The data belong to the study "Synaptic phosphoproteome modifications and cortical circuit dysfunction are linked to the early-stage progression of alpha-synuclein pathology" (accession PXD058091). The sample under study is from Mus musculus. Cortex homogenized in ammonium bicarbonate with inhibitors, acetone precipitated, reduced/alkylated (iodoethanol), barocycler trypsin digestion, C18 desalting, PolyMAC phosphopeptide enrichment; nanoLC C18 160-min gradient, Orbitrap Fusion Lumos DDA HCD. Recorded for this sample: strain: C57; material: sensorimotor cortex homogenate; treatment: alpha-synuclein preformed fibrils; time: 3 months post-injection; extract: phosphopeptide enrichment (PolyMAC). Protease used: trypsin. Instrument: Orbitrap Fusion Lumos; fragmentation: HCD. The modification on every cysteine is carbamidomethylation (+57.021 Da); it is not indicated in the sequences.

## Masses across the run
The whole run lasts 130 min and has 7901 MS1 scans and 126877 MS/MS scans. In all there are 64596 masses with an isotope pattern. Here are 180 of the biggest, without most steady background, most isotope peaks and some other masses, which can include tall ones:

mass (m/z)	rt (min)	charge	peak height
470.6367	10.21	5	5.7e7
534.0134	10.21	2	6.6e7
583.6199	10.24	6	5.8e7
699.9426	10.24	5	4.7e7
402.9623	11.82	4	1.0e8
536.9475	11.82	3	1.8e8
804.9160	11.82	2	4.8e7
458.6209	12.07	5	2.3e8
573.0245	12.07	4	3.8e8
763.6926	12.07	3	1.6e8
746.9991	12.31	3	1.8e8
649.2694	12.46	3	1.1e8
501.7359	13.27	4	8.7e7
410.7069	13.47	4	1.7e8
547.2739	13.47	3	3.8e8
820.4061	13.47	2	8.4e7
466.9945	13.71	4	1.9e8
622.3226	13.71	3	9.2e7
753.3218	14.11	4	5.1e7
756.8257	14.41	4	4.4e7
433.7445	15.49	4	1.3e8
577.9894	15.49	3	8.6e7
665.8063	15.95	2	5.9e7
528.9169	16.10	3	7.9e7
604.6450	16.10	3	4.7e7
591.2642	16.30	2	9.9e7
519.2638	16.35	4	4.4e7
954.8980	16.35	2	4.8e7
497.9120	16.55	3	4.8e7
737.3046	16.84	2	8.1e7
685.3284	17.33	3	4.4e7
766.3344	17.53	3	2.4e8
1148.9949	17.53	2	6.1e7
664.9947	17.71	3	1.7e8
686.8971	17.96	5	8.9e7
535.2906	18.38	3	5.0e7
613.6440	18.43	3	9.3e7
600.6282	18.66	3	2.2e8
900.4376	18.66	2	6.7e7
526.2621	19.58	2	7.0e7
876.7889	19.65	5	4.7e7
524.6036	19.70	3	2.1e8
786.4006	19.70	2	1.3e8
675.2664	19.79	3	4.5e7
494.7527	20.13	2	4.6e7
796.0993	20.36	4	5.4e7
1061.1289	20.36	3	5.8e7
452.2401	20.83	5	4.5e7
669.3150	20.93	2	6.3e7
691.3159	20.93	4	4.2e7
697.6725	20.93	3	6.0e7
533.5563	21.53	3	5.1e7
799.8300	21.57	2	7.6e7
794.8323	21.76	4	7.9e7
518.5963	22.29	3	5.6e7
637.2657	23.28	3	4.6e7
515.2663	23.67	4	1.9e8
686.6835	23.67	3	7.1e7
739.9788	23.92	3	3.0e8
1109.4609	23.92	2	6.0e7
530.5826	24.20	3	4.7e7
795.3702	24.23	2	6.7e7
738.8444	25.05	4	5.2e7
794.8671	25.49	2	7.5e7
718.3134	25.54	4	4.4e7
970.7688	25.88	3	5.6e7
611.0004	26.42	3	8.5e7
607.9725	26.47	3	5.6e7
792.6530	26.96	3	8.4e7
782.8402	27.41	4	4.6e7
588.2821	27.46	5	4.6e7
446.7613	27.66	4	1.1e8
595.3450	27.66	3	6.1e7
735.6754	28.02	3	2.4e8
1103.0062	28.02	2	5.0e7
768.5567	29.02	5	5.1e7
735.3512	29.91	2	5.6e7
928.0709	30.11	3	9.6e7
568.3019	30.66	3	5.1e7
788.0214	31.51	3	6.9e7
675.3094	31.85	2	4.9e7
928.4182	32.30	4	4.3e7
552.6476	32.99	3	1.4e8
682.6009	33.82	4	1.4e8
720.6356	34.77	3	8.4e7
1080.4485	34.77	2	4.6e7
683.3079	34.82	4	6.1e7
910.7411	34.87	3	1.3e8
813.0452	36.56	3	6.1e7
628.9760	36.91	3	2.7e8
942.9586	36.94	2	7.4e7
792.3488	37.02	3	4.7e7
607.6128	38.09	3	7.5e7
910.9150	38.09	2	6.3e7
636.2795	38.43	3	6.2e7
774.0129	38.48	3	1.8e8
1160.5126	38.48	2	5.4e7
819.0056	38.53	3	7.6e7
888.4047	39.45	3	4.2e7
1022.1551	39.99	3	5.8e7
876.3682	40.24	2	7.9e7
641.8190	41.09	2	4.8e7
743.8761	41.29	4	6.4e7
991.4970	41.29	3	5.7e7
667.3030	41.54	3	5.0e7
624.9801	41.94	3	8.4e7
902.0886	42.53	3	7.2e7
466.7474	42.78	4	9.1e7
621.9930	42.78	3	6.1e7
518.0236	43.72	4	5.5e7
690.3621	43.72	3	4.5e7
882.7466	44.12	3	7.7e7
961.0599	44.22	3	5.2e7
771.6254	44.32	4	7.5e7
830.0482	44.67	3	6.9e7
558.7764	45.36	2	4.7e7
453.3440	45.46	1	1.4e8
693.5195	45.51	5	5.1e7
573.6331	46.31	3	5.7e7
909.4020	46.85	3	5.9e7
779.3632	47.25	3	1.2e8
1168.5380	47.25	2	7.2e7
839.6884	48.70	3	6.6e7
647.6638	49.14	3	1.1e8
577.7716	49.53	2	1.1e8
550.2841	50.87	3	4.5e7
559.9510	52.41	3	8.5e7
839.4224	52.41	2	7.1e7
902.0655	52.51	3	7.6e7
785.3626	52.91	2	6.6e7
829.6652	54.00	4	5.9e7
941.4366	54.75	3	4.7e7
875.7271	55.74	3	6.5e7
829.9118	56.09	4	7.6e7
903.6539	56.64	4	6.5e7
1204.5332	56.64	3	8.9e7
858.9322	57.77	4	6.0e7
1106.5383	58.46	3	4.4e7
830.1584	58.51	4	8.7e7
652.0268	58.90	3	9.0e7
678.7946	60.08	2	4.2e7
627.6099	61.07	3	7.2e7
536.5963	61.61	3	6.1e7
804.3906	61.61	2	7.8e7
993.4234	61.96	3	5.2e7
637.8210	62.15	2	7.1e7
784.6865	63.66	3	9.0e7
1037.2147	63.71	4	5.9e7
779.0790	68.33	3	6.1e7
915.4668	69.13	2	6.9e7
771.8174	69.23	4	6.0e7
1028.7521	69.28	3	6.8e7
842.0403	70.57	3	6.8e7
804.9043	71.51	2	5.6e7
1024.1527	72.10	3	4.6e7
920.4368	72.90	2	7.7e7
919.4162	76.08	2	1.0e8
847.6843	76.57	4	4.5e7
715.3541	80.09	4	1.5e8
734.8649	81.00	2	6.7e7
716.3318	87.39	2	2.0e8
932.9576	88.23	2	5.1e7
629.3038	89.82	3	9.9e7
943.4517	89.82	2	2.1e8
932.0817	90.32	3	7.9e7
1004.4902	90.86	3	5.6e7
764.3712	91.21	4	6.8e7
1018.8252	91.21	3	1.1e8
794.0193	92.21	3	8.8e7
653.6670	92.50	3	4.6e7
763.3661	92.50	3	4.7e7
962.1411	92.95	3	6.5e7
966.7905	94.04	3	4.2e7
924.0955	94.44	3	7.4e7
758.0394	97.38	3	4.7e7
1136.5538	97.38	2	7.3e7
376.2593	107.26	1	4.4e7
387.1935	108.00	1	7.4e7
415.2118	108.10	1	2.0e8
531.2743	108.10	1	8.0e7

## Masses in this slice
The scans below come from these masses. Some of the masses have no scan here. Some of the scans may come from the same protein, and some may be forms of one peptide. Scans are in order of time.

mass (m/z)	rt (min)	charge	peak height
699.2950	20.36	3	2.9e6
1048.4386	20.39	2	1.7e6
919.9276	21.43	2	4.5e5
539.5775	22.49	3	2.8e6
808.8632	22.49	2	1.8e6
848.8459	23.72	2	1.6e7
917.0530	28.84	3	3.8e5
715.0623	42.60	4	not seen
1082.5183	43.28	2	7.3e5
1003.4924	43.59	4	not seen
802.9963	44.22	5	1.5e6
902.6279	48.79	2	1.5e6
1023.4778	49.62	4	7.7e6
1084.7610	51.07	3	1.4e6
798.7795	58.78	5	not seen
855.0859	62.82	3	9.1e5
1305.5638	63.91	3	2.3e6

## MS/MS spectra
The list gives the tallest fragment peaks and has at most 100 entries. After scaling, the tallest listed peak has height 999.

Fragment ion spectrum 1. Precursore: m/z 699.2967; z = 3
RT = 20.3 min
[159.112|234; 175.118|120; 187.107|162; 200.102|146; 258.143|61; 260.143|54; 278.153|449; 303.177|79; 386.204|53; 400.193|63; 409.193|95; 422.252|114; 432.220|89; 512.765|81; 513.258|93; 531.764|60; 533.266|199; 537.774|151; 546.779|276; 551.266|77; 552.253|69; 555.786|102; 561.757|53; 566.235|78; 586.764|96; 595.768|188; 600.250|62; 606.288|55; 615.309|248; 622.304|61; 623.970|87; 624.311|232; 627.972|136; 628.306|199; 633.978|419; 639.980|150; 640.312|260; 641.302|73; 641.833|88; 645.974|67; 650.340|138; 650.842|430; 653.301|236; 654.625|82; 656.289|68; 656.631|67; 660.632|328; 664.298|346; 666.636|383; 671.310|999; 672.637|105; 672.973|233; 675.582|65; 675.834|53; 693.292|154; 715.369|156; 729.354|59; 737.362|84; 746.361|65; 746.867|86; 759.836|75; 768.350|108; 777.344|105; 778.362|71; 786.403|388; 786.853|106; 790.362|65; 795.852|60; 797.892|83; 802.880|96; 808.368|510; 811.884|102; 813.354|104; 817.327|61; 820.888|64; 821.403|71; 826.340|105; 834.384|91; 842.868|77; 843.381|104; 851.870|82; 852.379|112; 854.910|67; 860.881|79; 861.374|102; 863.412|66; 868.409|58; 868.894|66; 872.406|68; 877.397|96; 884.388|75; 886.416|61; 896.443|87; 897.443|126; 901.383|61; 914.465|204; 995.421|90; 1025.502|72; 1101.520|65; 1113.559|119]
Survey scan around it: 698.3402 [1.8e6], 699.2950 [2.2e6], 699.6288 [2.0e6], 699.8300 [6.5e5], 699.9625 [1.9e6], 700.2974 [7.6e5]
Fragment ions: 278.153 y2 | 409.193 y3 | 808.368 y8 | 566.235 y10^2 | 664.298 y12^2 | 400.193 b3 | 260.143 y2-H2O | 790.362 y8-H2O | 877.397 y9-H3PO4 | 615.309 y12-H3PO4^2 | 671.310 b6-H3PO4 | 552.253 b9-H2O^2 | 595.768 b10-H3PO4^2 | 860.881 b16-H3PO4^2 | 666.636 precursor-H3PO4^3
Sequence: ENRTST(ph)PVRS(ph)PGGSTMMK [50%] / ENRTS(ph)TPVRS(ph)PGGSTMMK [20%] / ENRT(ph)STPVRS(ph)PGGSTMMK [10%] / ENRTST(ph)PVRSPGGS(ph)TMMK [5%]
The peaks do not settle the modification site.

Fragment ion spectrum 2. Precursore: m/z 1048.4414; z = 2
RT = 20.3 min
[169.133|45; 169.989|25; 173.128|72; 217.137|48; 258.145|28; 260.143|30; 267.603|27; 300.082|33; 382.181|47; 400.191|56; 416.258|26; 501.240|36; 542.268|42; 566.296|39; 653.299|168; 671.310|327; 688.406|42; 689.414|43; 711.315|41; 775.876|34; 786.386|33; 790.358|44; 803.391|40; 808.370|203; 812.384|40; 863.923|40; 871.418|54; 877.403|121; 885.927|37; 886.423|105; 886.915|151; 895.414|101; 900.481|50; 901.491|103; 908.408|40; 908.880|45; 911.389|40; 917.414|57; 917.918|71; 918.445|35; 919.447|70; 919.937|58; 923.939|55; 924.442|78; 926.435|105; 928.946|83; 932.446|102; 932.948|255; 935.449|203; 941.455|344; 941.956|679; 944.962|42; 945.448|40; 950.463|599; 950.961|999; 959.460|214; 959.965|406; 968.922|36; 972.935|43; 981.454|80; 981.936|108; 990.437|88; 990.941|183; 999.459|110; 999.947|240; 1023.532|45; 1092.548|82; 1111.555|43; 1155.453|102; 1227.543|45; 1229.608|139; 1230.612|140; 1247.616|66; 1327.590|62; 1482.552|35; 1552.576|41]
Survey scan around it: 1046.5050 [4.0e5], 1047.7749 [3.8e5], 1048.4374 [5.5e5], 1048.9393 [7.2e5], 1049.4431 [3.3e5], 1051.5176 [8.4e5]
Fragment ions: 711.315 y7 | 808.370 y8 | 1327.590 y12 | 400.191 b3 | 501.240 b4 | 260.143 y2-H2O | 790.358 y8-H2O | 1229.608 y12-H3PO4 | 382.181 b3-H2O | 671.310 b6-H3PO4 | 1023.532 b9-H3PO4 | 999.459 precursor-H3PO4^2 | 1230.612 y12-H3PO4 M+1
Sequence: ENRTST(ph)PVRS(ph)PGGSTMMK [60%] / ENRTS(ph)TPVRS(ph)PGGSTMMK [25%]
The peaks do not settle the modification site.

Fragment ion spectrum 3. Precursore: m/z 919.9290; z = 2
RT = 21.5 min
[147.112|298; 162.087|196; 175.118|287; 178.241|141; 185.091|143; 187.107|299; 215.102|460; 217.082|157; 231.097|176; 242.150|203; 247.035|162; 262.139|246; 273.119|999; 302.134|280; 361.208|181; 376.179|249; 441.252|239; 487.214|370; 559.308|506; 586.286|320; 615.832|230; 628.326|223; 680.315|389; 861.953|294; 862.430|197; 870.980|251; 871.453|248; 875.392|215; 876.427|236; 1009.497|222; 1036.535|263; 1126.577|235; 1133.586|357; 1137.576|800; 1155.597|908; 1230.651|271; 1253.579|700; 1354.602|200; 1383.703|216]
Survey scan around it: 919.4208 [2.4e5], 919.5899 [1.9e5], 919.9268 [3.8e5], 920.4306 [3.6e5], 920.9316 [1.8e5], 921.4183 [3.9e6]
Fragment ions: 147.112 y1 | 262.139 y2 | 361.208 y3 | 559.308 y5 | 1253.579 y12 | 215.102 b2 | 302.134 b3 | 487.214 b5 | 586.286 b6 | 628.326 y6-H3PO4 | 1155.597 y12-H3PO4 | 1009.497 b11-NH3 | 187.107 a2 | 185.091 internal-PS | 273.119 internal-SGQ
Sequence: DVSGQVPSAGKSS(ph)PTVDK [85%] / DVSGQVPSAGKS(ph)SPTVDK [10%]
The peaks do not settle the modification site.

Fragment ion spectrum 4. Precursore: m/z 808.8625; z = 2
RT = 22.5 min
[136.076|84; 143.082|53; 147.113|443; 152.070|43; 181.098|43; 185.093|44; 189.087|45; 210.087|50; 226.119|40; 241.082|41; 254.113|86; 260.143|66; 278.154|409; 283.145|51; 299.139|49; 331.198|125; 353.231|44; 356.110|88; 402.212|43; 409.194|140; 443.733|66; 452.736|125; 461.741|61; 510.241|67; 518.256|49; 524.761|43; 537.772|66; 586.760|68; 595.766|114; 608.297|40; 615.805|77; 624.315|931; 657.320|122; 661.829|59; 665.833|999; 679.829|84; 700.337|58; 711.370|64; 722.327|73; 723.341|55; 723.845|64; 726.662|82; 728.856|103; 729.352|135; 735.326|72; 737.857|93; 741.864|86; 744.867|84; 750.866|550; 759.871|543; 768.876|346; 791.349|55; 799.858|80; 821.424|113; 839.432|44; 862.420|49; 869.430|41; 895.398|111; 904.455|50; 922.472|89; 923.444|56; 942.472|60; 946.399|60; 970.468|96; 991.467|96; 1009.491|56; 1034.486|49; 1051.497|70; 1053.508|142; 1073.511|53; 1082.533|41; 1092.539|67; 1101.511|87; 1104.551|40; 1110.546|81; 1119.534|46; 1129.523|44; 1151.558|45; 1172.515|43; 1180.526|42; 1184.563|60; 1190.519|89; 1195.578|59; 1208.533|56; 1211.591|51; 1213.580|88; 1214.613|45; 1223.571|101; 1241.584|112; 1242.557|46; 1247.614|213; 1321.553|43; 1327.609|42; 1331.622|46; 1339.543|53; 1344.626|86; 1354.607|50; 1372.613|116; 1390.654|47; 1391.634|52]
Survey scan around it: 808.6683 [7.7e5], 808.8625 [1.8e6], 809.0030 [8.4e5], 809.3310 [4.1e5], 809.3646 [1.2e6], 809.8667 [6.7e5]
Fragment ions: 147.113 y1 | 278.154 y2 | 409.194 y3 | 510.241 y4 | 895.398 y9 | 1051.497 y10 | 1247.614 y12 | 624.315 y12^2 | 189.087 b2 | 722.327 b6 | 1208.533 b12 | 260.143 y2-H2O | 615.805 y12-NH3^2 | 665.833 y13-H3PO4^2 | 791.349 b7-H2O | 946.399 b9-NH3 | 922.472 b10-H3PO4 | 461.741 b10-H3PO4^2 | 1110.546 b12-H3PO4 | 1190.519 b12-H2O | 595.766 b12-H2O^2 | 1241.584 b13-H3PO4 | 1321.553 b13-H2O | 759.871 precursor-H3PO4^2 | 799.858 precursor-H2O^2 | 185.093 internal-SP | 353.231 internal-PVR
Sequence: TST(ph)PVRSPGGSTMMK [98%]

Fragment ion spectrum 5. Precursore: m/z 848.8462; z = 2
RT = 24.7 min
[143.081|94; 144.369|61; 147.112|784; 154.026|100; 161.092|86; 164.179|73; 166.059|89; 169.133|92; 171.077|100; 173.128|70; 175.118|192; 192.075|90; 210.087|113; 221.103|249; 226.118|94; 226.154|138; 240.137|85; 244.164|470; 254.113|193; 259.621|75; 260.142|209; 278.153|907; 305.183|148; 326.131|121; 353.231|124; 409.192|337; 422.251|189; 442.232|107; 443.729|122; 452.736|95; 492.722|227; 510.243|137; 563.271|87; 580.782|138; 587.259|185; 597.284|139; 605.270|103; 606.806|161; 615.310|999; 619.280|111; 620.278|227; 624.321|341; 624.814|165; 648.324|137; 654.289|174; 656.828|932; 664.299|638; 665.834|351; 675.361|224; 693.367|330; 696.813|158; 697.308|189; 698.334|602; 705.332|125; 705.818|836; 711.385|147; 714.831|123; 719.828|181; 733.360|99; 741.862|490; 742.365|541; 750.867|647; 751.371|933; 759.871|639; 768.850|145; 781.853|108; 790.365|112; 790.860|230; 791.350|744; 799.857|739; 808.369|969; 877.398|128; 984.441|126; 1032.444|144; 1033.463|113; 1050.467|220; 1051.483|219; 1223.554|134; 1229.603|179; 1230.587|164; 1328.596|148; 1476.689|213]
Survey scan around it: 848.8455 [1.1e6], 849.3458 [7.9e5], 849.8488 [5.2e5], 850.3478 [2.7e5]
Compared with scan 4, this peptide measures about 79.97 Da heavier. The peaks in common include that scan's y1, y2, y3 and y4. Shifted by that mass, divided by the ion's charge: scan 4's y12^2 to 664.299.
Fragment ions: 147.112 y1 | 278.153 y2 | 409.192 y3 | 510.243 y4 | 597.284 y5 | 654.289 y6 | 808.369 y8 | 664.299 y12^2 | 714.831 y13^2 | 260.142 y2-H2O | 790.365 y8-H2O | 877.398 y9-H3PO4 | 1229.603 y12-H3PO4 | 615.310 y12-H3PO4^2 | 665.834 y13-H3PO4^2 | 705.818 y13-H2O^2 | 171.077 b2-H3PO4 | 791.350 b7-H3PO4 | 799.857 precursor-H3PO4^2 | 353.231 internal-PVR
Sequence: TS(ph)TPVRS(ph)PGGSTMMK [65%] / T(ph)STPVRS(ph)PGGSTMMK [20%] / TST(ph)PVRS(ph)PGGSTMMK [15%]
The peaks do not settle the modification site.

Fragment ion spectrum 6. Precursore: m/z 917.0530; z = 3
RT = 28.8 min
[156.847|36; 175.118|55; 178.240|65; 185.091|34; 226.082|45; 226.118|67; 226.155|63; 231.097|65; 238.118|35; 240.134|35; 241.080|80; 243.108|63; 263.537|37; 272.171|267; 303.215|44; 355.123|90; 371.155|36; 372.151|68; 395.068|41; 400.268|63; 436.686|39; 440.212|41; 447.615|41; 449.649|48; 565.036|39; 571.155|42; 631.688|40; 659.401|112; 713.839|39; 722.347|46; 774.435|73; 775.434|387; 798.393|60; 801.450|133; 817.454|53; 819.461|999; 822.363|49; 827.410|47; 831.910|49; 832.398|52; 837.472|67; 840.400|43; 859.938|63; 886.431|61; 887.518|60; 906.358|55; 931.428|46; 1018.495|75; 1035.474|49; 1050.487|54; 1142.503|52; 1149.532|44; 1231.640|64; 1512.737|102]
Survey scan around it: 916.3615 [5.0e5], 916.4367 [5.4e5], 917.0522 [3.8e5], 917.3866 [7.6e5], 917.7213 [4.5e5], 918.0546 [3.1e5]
Fragment ions: 175.118 y1 | 272.171 y2 | 400.268 y3 | 659.401 y5 | 774.435 y6 | 887.518 y7 | 1231.640 y10 | 1512.737 y13-H3PO4 | 241.080 b2-H2O | 355.123 b3-H2O | 231.097 a2 | 372.151 internal-ENQ
Sequence: EENQTGPTTT(ph)PS(ph)DTQDLDMKKPR [25%] / EENQT(ph)GPTTTPS(ph)DTQDLDMKKPR [10%] / EENQTGPTT(ph)TPS(ph)DTQDLDMKKPR [10%] / EENQTGPT(ph)TTPS(ph)DTQDLDMKKPR [10%]
The peaks do not settle the modification site.

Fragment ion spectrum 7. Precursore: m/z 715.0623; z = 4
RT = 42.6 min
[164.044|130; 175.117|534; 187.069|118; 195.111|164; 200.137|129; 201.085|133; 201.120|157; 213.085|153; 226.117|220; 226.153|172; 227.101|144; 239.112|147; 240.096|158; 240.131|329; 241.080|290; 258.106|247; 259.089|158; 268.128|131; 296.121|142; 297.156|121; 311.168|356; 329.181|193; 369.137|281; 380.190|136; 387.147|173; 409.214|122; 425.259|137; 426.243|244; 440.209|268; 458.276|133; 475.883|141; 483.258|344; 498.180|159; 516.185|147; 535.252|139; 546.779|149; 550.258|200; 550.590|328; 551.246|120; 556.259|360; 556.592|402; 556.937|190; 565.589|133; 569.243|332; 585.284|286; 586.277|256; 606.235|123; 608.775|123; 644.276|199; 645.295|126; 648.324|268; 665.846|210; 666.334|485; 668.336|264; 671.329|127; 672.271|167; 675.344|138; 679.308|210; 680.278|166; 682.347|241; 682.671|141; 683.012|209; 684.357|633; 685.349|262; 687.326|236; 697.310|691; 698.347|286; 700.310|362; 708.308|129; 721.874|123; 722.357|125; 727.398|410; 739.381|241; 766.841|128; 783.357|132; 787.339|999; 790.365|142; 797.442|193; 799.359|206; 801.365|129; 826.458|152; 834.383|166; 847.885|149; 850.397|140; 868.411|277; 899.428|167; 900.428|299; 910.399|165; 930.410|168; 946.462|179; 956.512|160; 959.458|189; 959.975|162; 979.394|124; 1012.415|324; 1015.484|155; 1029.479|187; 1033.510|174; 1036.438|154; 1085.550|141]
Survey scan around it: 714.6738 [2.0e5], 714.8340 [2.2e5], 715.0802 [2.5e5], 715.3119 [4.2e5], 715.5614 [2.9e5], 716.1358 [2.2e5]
Fragment ions: 175.117 y1 | 425.259 y3 | 585.284 y4 | 700.310 y5 | 787.339 y6 | 900.428 y7 | 1029.479 y8 | 766.841 y13^2 | 799.359 y20^3 | 240.131 b7^3 | 946.462 b9 | 979.394 b18^2 | 1015.484 b10-H3PO4 | 801.365 b16-H3PO4^2 | 930.410 b18-H3PO4^2
Sequence: SGTSEKKEVS(ph)PDSSEAEELSDCLHR [30%] / S(ph)GTSEKKEVSPDSSEAEELSDCLHR [20%] / SGTSEKKEVSPDSS(ph)EAEELSDCLHR [15%] / SGTSEKKEVSPDS(ph)SEAEELSDCLHR [10%]
The peaks do not settle the modification site.

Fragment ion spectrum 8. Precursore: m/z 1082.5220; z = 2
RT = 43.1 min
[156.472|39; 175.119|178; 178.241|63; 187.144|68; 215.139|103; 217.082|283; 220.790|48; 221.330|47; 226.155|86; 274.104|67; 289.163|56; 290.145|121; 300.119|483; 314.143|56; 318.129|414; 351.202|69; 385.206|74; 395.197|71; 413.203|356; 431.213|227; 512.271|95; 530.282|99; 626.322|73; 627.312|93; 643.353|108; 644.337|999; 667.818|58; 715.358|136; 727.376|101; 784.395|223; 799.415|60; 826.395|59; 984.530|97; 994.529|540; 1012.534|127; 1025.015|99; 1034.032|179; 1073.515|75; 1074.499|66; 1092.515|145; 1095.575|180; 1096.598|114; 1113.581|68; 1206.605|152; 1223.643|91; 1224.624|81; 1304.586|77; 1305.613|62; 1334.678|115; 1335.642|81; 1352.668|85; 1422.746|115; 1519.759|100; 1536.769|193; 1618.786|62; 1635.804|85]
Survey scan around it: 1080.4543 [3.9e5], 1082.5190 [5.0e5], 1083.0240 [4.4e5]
Fragment ions: 175.119 y1 | 290.145 y2 | 1012.534 y9 | 217.082 b2 | 318.129 b3 | 431.213 b4 | 530.282 b5 | 715.358 b7 | 627.312 y5-NH3 | 727.376 y6-H2O | 784.395 y7-H2O | 994.529 y9-H2O | 1095.575 y10-H3PO4 | 1223.643 y11-H3PO4 | 1304.586 y11-NH3 | 1536.769 y14-H3PO4 | 300.119 b3-H2O | 413.203 b4-H2O | 512.271 b5-H2O | 826.395 b8-NH3 | 1519.759 b15-H3PO4 | 1073.515 precursor-H2O^2 | 187.144 internal-TL-CO | 215.139 internal-TL | 226.155 internal-PK | 314.143 internal-NAQ
Sequence: SETLVNAQQT(ph)PLGTPKEN(deam)R [90%]

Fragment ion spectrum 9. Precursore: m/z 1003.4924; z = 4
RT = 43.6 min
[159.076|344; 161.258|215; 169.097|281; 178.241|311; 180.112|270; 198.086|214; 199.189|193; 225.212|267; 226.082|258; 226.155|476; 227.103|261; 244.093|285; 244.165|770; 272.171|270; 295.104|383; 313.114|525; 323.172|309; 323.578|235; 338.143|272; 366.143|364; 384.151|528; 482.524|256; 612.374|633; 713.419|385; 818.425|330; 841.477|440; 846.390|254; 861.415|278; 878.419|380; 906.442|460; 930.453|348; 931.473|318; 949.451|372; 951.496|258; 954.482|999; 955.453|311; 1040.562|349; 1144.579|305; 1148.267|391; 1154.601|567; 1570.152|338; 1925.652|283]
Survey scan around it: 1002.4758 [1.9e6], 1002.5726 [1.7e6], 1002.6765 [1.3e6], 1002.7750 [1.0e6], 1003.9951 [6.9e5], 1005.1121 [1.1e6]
Fragment ions: 244.165 y2 | 612.374 y6 | 713.419 y7 | 841.477 y8 | 1040.562 y10 | 1154.601 y11 | 244.093 b2 | 226.155 y2-H2O | 226.082 b2-H2O | 313.114 b3-H2O | 384.151 b4-H2O | 949.451 b10-H3PO4
Sequence: ENSAAPS(ph)PGRPQSASPAKEEQKSETLVNAQQTPLGTPK [40%] / ENSAAPSPGRPQSAS(ph)PAKEEQKSETLVNAQQTPLGTPK [10%] / ENS(ph)AAPSPGRPQSASPAKEEQKSETLVNAQQTPLGTPK [5%]
The peaks do not settle the modification site.

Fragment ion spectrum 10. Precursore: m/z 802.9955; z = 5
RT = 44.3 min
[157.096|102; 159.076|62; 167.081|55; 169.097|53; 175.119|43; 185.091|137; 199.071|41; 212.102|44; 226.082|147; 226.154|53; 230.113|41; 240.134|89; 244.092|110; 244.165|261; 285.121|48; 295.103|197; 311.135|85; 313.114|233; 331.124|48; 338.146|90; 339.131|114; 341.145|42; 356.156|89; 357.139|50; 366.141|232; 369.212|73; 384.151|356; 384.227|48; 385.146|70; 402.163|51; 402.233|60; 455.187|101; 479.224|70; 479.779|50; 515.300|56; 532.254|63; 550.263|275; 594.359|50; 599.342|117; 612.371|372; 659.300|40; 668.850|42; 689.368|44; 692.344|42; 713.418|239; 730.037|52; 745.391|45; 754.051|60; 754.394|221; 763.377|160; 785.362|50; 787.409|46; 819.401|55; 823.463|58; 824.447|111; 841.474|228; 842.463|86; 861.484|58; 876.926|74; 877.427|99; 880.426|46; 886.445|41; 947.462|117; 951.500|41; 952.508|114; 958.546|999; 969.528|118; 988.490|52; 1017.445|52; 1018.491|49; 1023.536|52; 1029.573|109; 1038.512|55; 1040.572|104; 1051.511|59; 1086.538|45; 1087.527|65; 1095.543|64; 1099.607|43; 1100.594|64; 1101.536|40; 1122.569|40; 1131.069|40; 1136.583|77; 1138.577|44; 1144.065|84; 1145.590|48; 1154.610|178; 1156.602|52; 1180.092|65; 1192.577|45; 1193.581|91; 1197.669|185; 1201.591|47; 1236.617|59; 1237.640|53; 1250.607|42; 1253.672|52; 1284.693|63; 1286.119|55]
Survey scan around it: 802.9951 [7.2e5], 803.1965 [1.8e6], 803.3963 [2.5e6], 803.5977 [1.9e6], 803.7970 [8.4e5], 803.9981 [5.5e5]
Fragment ions: 244.165 y2 | 402.233 y4 | 612.371 y6 | 713.418 y7 | 841.474 y8 | 969.528 y9 | 1040.572 y10 | 1154.610 y11 | 1253.672 y12 | 1086.538 y30^3 | 244.092 b2 | 331.124 b3 | 402.163 b4 | 1192.577 b12 | 226.154 y2-H2O | 384.227 y4-H2O | 594.359 y6-H2O | 823.463 y8-H2O | 824.447 y8-NH3 | 952.508 y9-NH3 | 1023.536 y10-NH3 | 226.082 b2-H2O | 313.114 b3-H2O | 384.151 b4-H2O | 455.187 b5-H2O | 212.102 internal-SAA-H2O | 230.113 internal-SAA | 240.134 internal-AAP | 369.212 internal-TPLG
Sequence: ENSAAPSPGRPQSAS(ph)PAKEEQKSETLVNAQQTPLGTPK [45%] / ENSAAPS(ph)PGRPQSASPAKEEQKSETLVNAQQTPLGTPK [25%] / ENSAAPSPGRPQS(ph)ASPAKEEQKSETLVNAQQTPLGTPK [10%]
The peaks do not settle the modification site.

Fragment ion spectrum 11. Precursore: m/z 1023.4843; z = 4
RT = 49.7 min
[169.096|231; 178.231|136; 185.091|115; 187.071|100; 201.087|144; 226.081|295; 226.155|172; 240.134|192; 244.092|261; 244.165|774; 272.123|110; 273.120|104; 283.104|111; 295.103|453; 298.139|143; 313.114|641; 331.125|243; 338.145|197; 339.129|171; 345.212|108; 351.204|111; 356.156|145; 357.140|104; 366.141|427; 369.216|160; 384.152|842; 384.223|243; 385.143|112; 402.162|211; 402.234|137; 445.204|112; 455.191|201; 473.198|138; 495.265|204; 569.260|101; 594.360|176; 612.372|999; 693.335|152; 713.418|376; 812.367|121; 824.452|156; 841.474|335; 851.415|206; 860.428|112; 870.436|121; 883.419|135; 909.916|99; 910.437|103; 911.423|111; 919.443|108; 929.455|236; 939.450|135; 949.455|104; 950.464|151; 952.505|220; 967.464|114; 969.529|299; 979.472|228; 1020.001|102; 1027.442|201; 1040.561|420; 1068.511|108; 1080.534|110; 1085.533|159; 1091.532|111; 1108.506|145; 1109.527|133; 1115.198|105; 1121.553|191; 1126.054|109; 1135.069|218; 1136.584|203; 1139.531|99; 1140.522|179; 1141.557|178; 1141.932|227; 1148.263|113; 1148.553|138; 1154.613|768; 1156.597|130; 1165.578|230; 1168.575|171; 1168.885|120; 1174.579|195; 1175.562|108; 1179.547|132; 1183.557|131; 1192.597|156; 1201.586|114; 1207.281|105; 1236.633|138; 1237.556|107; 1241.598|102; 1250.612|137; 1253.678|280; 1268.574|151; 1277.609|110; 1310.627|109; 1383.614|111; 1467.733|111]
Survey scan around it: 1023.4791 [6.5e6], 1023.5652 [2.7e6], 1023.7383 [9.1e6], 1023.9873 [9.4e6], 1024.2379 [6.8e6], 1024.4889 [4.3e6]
Fragment ions: 244.165 y2 | 345.212 y3 | 402.234 y4 | 612.372 y6 | 713.418 y7 | 841.474 y8 | 969.529 y9 | 1040.561 y10 | 1154.613 y11 | 1253.678 y12 | 244.092 b2 | 331.125 b3 | 402.162 b4 | 473.198 b5 | 967.464 b10 | 226.155 y2-H2O | 384.223 y4-H2O | 594.360 y6-H2O | 824.452 y8-NH3 | 952.505 y9-NH3 | 226.081 b2-H2O | 313.114 b3-H2O | 384.152 b4-H2O | 455.191 b5-H2O | 949.455 b10-H2O | 1027.442 b20-H3PO4^2 | 445.204 a5 | 169.096 internal-AP | 185.091 internal-PS | 240.134 internal-AAP | 273.120 internal-NSA | 369.216 internal-TPLG | 495.265 internal-PSPGR
Sequence: ENSAAPSPGRPQS(ph)AS(ph)PAKEEQKSETLVNAQQTPLGTPK [40%] / ENSAAPS(ph)PGRPQSAS(ph)PAKEEQKSETLVNAQQTPLGTPK [25%] / ENSAAPSPGRPQSAS(ph)PAKEEQKS(ph)ETLVNAQQTPLGTPK [10%] / ENSAAPS(ph)PGRPQS(ph)ASPAKEEQKSETLVNAQQTPLGTPK [5%]
The peaks do not settle the modification site.

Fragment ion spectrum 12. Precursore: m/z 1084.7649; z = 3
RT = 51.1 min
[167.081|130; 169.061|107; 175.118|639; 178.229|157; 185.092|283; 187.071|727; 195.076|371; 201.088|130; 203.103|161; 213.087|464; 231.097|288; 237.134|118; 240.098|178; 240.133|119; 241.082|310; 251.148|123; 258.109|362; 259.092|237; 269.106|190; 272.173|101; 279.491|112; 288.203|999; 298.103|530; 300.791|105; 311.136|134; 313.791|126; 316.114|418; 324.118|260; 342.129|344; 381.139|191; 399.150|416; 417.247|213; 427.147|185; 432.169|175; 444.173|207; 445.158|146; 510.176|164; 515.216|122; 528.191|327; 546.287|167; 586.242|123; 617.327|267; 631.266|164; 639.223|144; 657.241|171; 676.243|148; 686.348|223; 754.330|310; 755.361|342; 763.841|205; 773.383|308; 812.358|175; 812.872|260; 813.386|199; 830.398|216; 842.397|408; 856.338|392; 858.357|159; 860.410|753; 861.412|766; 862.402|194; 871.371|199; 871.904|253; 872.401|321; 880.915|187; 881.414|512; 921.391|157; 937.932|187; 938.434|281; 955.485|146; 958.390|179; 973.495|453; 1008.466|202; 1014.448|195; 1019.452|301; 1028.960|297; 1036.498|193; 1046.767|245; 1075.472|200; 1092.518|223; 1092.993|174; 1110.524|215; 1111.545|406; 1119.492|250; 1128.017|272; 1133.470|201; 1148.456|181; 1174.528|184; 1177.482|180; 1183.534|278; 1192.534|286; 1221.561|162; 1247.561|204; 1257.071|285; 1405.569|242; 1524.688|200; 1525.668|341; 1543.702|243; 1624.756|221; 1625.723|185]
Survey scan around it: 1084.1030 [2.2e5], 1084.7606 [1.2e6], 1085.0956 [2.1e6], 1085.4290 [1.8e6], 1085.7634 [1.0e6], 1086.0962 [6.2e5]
Fragment ions: 175.118 y1 | 288.203 y2 | 417.247 y3 | 546.287 y4 | 617.327 y5 | 871.371 y7 | 958.390 y8 | 231.097 b2 | 686.348 y6-H3PO4 | 773.383 y7-H3PO4 | 860.410 y8-H3PO4 | 973.495 y9-H3PO4 | 213.087 b2-H2O | 342.129 b3-H2O | 399.150 b4-H2O | 528.191 b5-H2O | 657.241 b6-H2O | 856.338 b8-H2O | 1148.456 b10-NH3 | 203.103 a2 | 298.103 internal-EGE-H2O | 316.114 internal-EGE | 432.169 internal-YMH | 444.173 internal-GEEQ | 445.158 internal-EGEE | 861.412 y8-H3PO4 M+1
Sequence: ETEGEEQAQYMHVGS(ph)CQHLSSS(ph)AEELR [55%] / ETEGEEQAQY(ph)MHVGSCQHLSSS(ph)AEELR [25%] / ETEGEEQAQYMHVGS(ph)CQHLSS(ph)SAEELR [5%]
The peaks do not settle the modification site.

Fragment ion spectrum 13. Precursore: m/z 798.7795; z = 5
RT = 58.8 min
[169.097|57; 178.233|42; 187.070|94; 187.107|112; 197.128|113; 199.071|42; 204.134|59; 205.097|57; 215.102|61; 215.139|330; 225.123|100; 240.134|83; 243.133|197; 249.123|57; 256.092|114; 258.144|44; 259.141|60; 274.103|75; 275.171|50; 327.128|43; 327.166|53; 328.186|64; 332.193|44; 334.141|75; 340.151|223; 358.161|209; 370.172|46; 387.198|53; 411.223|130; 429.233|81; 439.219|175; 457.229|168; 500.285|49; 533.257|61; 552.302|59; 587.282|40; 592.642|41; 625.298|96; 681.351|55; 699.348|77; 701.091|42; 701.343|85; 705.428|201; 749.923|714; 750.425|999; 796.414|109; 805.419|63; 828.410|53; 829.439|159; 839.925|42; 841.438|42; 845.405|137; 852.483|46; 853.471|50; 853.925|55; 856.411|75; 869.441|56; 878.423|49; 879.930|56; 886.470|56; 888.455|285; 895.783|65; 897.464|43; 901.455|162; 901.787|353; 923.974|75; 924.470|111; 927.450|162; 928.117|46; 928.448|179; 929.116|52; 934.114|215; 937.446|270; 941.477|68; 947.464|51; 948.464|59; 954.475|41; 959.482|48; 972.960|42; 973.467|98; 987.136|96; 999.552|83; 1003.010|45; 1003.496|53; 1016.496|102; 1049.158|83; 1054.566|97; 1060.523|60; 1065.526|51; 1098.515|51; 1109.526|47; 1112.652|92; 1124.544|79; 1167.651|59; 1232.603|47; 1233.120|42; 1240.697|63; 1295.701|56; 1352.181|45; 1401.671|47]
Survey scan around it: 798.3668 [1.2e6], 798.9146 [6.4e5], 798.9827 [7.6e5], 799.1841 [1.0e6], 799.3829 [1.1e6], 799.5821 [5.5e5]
Fragment ions: 275.171 y2 | 533.257 y4 | 829.439 y7 | 845.405 y15^2 | 937.446 y17^2 | 625.298 y17^3 | 972.960 y18^2 | 934.114 y27^3 | 243.133 b2 | 358.161 b3 | 457.229 b4 | 699.348 b6 | 258.144 y2-NH3 | 796.414 y15-H3PO4^2 | 839.925 y16-H3PO4^2 | 888.455 y17-H3PO4^2 | 928.448 y17-H2O^2 | 923.974 y18-H3PO4^2 | 959.482 y19-H3PO4^2 | 1003.010 y20-H3PO4^2 | 1124.544 y22-H3PO4^2 | 225.123 b2-H2O | 340.151 b3-H2O | 439.219 b4-H2O | 552.302 b5-H2O | 681.351 b6-H2O | 828.410 b7-H2O | 878.423 b17-H2O^2 | 1098.515 b22-H2O^2 | 215.139 a2 | 429.233 a4 | 240.134 internal-APA | 256.092 internal-GES-H2O | 274.103 internal-GES | 327.166 internal-SAPA | 328.186 internal-IDV | 334.141 internal-EFG | 924.470 y18-H3PO4^2 M+1
Sequence: EIDVLEFGESAPAASKENSAAPSPGRPQSAS(ph)PAKEEQK [70%] / EIDVLEFGESAPAASKENSAAPSPGRPQS(ph)ASPAKEEQK [15%]
The peaks do not settle the modification site.

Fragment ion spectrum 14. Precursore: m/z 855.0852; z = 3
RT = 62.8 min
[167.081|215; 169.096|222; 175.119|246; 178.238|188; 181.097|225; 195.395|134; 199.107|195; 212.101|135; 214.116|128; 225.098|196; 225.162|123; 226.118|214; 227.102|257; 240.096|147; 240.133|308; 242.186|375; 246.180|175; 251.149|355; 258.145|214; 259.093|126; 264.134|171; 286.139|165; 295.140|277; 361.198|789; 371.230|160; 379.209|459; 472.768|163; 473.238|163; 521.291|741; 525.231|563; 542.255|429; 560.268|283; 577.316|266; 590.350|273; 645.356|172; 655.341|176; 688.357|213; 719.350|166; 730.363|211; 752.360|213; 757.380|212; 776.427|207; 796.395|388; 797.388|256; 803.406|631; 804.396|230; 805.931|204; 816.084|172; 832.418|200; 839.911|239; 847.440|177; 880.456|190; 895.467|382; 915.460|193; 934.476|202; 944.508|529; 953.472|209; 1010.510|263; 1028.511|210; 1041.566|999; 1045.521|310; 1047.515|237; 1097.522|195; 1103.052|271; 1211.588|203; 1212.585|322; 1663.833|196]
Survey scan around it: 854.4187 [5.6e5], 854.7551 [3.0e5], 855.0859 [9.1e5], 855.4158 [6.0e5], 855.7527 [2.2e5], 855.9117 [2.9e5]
Fragment ions: 246.180 y2 | 590.350 y6 | 776.427 y7 | 944.508 y9 | 472.768 y9^2 | 1041.566 y10 | 521.291 y10^2 | 251.149 b2 | 379.209 b3 | 577.316 b5 | 803.406 b7 | 1028.511 b9 | 361.198 b3-H2O | 1010.510 b9-H2O | 1097.522 b10-H3PO4
Sequence: HLQPTPEPQS(ph)PTEPPAWGSSIVK [85%] / HLQPTPEPQSPT(ph)EPPAWGSSIVK [5%]
The peaks do not settle the modification site.

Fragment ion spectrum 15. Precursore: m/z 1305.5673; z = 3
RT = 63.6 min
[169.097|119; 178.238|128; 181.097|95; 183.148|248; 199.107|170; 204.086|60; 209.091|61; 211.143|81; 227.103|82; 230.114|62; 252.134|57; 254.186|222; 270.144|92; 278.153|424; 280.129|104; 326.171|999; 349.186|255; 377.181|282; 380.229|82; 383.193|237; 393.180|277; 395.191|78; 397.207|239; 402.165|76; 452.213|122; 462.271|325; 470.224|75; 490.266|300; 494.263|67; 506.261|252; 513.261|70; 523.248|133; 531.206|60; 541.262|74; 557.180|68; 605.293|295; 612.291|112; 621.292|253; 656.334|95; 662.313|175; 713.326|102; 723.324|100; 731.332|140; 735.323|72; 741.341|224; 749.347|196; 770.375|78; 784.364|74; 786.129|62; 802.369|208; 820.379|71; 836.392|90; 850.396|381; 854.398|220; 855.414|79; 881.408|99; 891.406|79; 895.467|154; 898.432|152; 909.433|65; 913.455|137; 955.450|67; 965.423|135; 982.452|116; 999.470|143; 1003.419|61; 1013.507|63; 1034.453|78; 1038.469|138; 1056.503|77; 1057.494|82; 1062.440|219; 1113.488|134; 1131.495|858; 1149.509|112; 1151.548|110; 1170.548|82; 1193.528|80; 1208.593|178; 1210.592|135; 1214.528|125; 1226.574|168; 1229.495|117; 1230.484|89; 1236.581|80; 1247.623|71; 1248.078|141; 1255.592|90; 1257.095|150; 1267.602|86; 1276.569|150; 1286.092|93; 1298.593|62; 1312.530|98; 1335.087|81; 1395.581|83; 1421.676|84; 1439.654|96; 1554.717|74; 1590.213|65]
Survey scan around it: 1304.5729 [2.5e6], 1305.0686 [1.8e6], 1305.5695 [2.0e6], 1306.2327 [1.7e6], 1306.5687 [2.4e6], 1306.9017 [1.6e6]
Fragment ions: 278.153 y2 | 393.180 y3 | 506.261 y4 | 621.292 y5 | 749.347 y6 | 850.396 y7 | 965.423 y8 | 227.103 b2 | 395.191 b4 | 1247.623 b13 | 731.332 y6-H2O | 1034.453 y9-H3PO4 | 1131.495 y10-H3PO4 | 209.091 b2-H2O | 280.129 b3-H2O | 377.181 b4-H2O | 490.266 b5-H2O | 605.293 b6-NH3 | 662.313 b7-NH3 | 820.379 b9-NH3 | 1335.087 b26-NH3^2 | 199.107 a2 | 270.144 a3 | 230.114 internal-SAA
Sequence: EPAPLNGSAAELPATKEENQTGPTTT(ph)PS(ph)DTQDLDMK [50%] / EPAPLNGSAAELPATKEENQTGPTT(ph)T(ph)PSDTQDLDMK [5%] / EPAPLNGSAAELPATKEENQTGPT(ph)TTPS(ph)DTQDLDMK [5%] / EPAPLNGSAAELPATKEENQTGPT(ph)TT(ph)PSDTQDLDMK [5%]
The peaks do not settle the modification site.

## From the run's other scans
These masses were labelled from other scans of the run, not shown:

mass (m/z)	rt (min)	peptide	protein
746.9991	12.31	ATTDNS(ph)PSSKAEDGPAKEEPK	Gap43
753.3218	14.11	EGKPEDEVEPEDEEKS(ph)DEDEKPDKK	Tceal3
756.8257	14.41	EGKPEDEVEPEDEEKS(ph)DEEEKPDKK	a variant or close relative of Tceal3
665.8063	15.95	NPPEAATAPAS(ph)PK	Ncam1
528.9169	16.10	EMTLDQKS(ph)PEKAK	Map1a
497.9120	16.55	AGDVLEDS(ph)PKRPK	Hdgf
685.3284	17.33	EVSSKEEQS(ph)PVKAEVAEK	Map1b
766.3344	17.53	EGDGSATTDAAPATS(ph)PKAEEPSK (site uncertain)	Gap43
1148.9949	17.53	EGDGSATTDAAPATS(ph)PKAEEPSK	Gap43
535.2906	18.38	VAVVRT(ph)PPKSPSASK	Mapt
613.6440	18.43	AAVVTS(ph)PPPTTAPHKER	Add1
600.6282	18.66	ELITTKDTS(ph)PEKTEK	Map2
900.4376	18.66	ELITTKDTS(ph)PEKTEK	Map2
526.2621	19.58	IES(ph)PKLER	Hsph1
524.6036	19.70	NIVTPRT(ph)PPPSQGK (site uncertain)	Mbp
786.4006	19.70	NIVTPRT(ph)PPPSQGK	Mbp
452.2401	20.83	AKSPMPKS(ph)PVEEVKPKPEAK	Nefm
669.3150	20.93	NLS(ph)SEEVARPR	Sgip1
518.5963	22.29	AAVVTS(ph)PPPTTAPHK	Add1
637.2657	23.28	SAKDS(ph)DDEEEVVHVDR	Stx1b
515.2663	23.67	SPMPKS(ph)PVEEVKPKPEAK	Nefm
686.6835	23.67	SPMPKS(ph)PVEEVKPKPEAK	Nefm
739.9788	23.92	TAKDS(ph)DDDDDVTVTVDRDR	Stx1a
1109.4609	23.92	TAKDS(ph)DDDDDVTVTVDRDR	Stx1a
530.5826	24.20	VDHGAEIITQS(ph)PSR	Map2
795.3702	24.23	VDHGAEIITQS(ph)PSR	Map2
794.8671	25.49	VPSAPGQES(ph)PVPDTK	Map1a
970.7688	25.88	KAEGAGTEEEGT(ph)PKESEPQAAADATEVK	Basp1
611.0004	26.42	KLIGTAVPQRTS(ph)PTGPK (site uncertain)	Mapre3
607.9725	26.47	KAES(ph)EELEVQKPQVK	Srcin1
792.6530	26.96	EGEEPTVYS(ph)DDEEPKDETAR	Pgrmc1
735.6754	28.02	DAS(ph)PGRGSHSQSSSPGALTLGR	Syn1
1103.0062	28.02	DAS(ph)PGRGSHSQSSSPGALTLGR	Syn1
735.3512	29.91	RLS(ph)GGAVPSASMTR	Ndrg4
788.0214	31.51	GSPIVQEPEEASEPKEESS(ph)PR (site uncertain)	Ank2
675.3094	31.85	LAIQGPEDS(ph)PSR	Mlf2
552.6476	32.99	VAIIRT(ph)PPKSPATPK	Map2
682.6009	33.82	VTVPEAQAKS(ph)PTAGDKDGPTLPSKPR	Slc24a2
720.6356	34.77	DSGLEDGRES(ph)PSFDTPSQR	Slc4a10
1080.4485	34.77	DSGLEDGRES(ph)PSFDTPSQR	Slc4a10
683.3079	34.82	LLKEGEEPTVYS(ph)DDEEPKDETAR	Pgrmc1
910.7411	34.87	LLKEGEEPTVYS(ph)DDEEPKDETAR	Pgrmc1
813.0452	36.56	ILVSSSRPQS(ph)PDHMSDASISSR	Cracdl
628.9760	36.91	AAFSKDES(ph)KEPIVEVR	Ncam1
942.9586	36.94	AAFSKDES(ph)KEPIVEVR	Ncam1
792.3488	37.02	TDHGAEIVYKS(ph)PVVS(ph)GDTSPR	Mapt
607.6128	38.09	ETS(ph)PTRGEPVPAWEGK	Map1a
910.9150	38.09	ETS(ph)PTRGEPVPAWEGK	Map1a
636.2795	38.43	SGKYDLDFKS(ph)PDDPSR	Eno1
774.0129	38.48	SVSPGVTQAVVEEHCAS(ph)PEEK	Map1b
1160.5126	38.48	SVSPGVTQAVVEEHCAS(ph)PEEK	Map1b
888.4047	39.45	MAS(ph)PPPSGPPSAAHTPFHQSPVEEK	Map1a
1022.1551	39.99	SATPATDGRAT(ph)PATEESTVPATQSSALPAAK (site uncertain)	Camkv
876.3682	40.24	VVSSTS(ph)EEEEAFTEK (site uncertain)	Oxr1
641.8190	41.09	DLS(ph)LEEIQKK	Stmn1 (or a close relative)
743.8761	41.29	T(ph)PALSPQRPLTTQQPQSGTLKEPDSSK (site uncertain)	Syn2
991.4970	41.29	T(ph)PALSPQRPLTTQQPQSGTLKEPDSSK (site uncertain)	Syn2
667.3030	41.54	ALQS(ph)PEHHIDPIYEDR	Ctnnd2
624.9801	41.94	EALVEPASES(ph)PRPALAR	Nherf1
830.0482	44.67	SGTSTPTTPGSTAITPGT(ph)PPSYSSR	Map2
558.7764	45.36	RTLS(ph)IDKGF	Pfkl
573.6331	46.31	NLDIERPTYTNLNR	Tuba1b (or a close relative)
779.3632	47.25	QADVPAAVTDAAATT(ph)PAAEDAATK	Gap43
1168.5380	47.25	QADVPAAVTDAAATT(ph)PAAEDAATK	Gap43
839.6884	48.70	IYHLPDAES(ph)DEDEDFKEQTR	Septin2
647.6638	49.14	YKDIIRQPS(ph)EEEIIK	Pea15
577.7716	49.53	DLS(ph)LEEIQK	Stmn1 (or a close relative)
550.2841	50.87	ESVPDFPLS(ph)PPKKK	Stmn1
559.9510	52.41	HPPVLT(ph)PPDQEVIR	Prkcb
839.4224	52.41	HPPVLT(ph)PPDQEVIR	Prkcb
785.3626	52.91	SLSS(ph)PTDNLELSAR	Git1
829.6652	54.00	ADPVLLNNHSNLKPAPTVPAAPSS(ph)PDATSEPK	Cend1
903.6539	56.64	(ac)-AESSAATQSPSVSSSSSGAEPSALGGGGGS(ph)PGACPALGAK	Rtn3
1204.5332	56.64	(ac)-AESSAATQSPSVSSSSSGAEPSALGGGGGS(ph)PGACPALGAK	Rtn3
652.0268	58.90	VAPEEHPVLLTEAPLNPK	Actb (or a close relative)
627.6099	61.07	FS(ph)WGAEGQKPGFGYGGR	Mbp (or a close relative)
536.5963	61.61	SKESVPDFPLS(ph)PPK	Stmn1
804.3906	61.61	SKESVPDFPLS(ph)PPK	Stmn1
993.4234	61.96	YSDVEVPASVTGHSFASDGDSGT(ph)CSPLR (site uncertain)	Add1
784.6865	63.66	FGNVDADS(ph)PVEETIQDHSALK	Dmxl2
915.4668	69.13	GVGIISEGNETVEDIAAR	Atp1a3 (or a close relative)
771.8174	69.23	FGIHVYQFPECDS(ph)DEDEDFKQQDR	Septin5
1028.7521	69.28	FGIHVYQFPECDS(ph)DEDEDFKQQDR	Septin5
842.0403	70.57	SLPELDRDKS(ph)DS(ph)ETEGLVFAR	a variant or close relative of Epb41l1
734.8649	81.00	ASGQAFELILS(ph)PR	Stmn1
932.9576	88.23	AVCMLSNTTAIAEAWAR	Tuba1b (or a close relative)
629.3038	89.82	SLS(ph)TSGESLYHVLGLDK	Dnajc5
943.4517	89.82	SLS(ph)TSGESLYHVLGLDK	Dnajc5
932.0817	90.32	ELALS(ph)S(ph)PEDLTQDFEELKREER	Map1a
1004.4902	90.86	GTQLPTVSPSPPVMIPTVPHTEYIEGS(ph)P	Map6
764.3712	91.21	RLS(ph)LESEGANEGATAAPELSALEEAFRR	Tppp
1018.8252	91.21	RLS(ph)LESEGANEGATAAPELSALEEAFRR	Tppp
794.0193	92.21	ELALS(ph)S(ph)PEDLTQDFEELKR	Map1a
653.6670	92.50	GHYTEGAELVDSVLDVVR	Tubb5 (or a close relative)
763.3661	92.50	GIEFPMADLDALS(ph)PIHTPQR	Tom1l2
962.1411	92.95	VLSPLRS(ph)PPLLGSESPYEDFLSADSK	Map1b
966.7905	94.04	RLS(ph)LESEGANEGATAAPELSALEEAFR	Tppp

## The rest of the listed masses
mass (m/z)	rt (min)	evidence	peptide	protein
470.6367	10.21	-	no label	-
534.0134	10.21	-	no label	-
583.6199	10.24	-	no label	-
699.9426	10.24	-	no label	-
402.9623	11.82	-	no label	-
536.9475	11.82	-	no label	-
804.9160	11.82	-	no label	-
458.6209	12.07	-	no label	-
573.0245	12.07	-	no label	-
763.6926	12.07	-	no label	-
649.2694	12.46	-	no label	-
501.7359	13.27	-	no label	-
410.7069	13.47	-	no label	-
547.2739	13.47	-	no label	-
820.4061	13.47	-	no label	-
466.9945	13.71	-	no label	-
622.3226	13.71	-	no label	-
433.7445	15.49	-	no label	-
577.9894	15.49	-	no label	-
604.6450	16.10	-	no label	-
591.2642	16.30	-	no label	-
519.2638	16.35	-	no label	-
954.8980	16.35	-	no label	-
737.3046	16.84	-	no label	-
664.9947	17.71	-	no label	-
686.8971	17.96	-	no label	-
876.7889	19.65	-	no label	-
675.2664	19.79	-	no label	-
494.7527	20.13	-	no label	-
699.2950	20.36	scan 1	ENRTST(ph)PVRS(ph)PGGSTMMK (site uncertain)	Palm
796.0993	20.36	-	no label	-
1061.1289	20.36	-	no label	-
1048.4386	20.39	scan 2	ENRTST(ph)PVRS(ph)PGGSTMMK (site uncertain)	Palm
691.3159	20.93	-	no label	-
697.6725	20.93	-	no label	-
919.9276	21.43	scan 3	DVSGQVPSAGKSS(ph)PTVDK (site uncertain)	Clcc1
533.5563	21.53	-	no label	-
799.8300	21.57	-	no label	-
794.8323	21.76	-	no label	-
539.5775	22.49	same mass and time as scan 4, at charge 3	TST(ph)PVRSPGGSTMMK	Palm
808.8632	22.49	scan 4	TST(ph)PVRSPGGSTMMK	Palm
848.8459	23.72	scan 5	TS(ph)TPVRS(ph)PGGSTMMK (site uncertain)	Palm
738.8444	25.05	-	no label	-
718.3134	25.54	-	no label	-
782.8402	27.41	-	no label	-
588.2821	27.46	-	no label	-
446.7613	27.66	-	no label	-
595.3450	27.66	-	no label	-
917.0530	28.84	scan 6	EENQTGPTTT(ph)PS(ph)DTQDLDMKKPR (only a guess)	Palm, if the peptide is right
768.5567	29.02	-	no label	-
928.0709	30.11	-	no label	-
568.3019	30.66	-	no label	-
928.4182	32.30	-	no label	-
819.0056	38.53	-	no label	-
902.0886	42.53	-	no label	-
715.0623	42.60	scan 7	SGTSEKKEVS(ph)PDSSEAEELSDCLHR (only a guess)	Clcc1, if the peptide is right
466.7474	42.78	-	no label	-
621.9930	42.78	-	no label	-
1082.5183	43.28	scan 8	SETLVNAQQT(ph)PLGTPKEN(deam)R	Palm
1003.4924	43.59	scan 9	ENSAAPS(ph)PGRPQSASPAKEEQKSETLVNAQQTPLGTPK (only a guess)	Palm, if the peptide is right
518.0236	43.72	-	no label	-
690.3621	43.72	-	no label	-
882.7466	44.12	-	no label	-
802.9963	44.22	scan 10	ENSAAPSPGRPQSAS(ph)PAKEEQKSETLVNAQQTPLGTPK (site uncertain)	Palm
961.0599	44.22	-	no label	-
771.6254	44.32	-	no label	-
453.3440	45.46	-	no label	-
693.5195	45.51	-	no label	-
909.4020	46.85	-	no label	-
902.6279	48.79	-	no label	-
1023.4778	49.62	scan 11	ENSAAPSPGRPQS(ph)AS(ph)PAKEEQKSETLVNAQQTPLGTPK (only a guess)	Palm, if the peptide is right
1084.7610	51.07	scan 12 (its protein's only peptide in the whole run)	ETEGEEQAQYMHVGS(ph)CQHLSSS(ph)AEELR (site uncertain)	Kcna3 (rests on one peptide)
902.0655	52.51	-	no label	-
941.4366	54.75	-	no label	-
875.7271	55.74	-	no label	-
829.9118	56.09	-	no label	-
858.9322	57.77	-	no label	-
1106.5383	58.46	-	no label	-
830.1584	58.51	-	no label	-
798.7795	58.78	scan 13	EIDVLEFGESAPAASKENSAAPSPGRPQSAS(ph)PAKEEQK (site uncertain)	Palm
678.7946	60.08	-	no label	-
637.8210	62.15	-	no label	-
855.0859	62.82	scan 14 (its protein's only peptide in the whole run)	HLQPTPEPQS(ph)PTEPPAWGSSIVK (site uncertain)	Dennd4c (rests on one peptide)
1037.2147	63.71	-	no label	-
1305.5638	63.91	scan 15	EPAPLNGSAAELPATKEENQTGPTTT(ph)PS(ph)DTQDLDMK (only a guess)	Palm, if the peptide is right
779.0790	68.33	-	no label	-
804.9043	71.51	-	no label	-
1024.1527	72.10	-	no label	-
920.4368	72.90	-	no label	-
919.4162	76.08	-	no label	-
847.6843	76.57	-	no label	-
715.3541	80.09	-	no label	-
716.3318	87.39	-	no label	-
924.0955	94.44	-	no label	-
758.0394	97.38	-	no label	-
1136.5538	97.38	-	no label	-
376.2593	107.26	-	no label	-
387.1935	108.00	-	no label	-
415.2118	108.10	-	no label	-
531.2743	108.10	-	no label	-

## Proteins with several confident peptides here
- Scans 1, 2, 4, 5, 8, 10 and 13: 5 peptides of Paralemmin-1 (Palm, Q9Z0P4). These scans cover residues 94-165 of its 383 residues. Scans 6, 9, 11 and 15 may belong here too.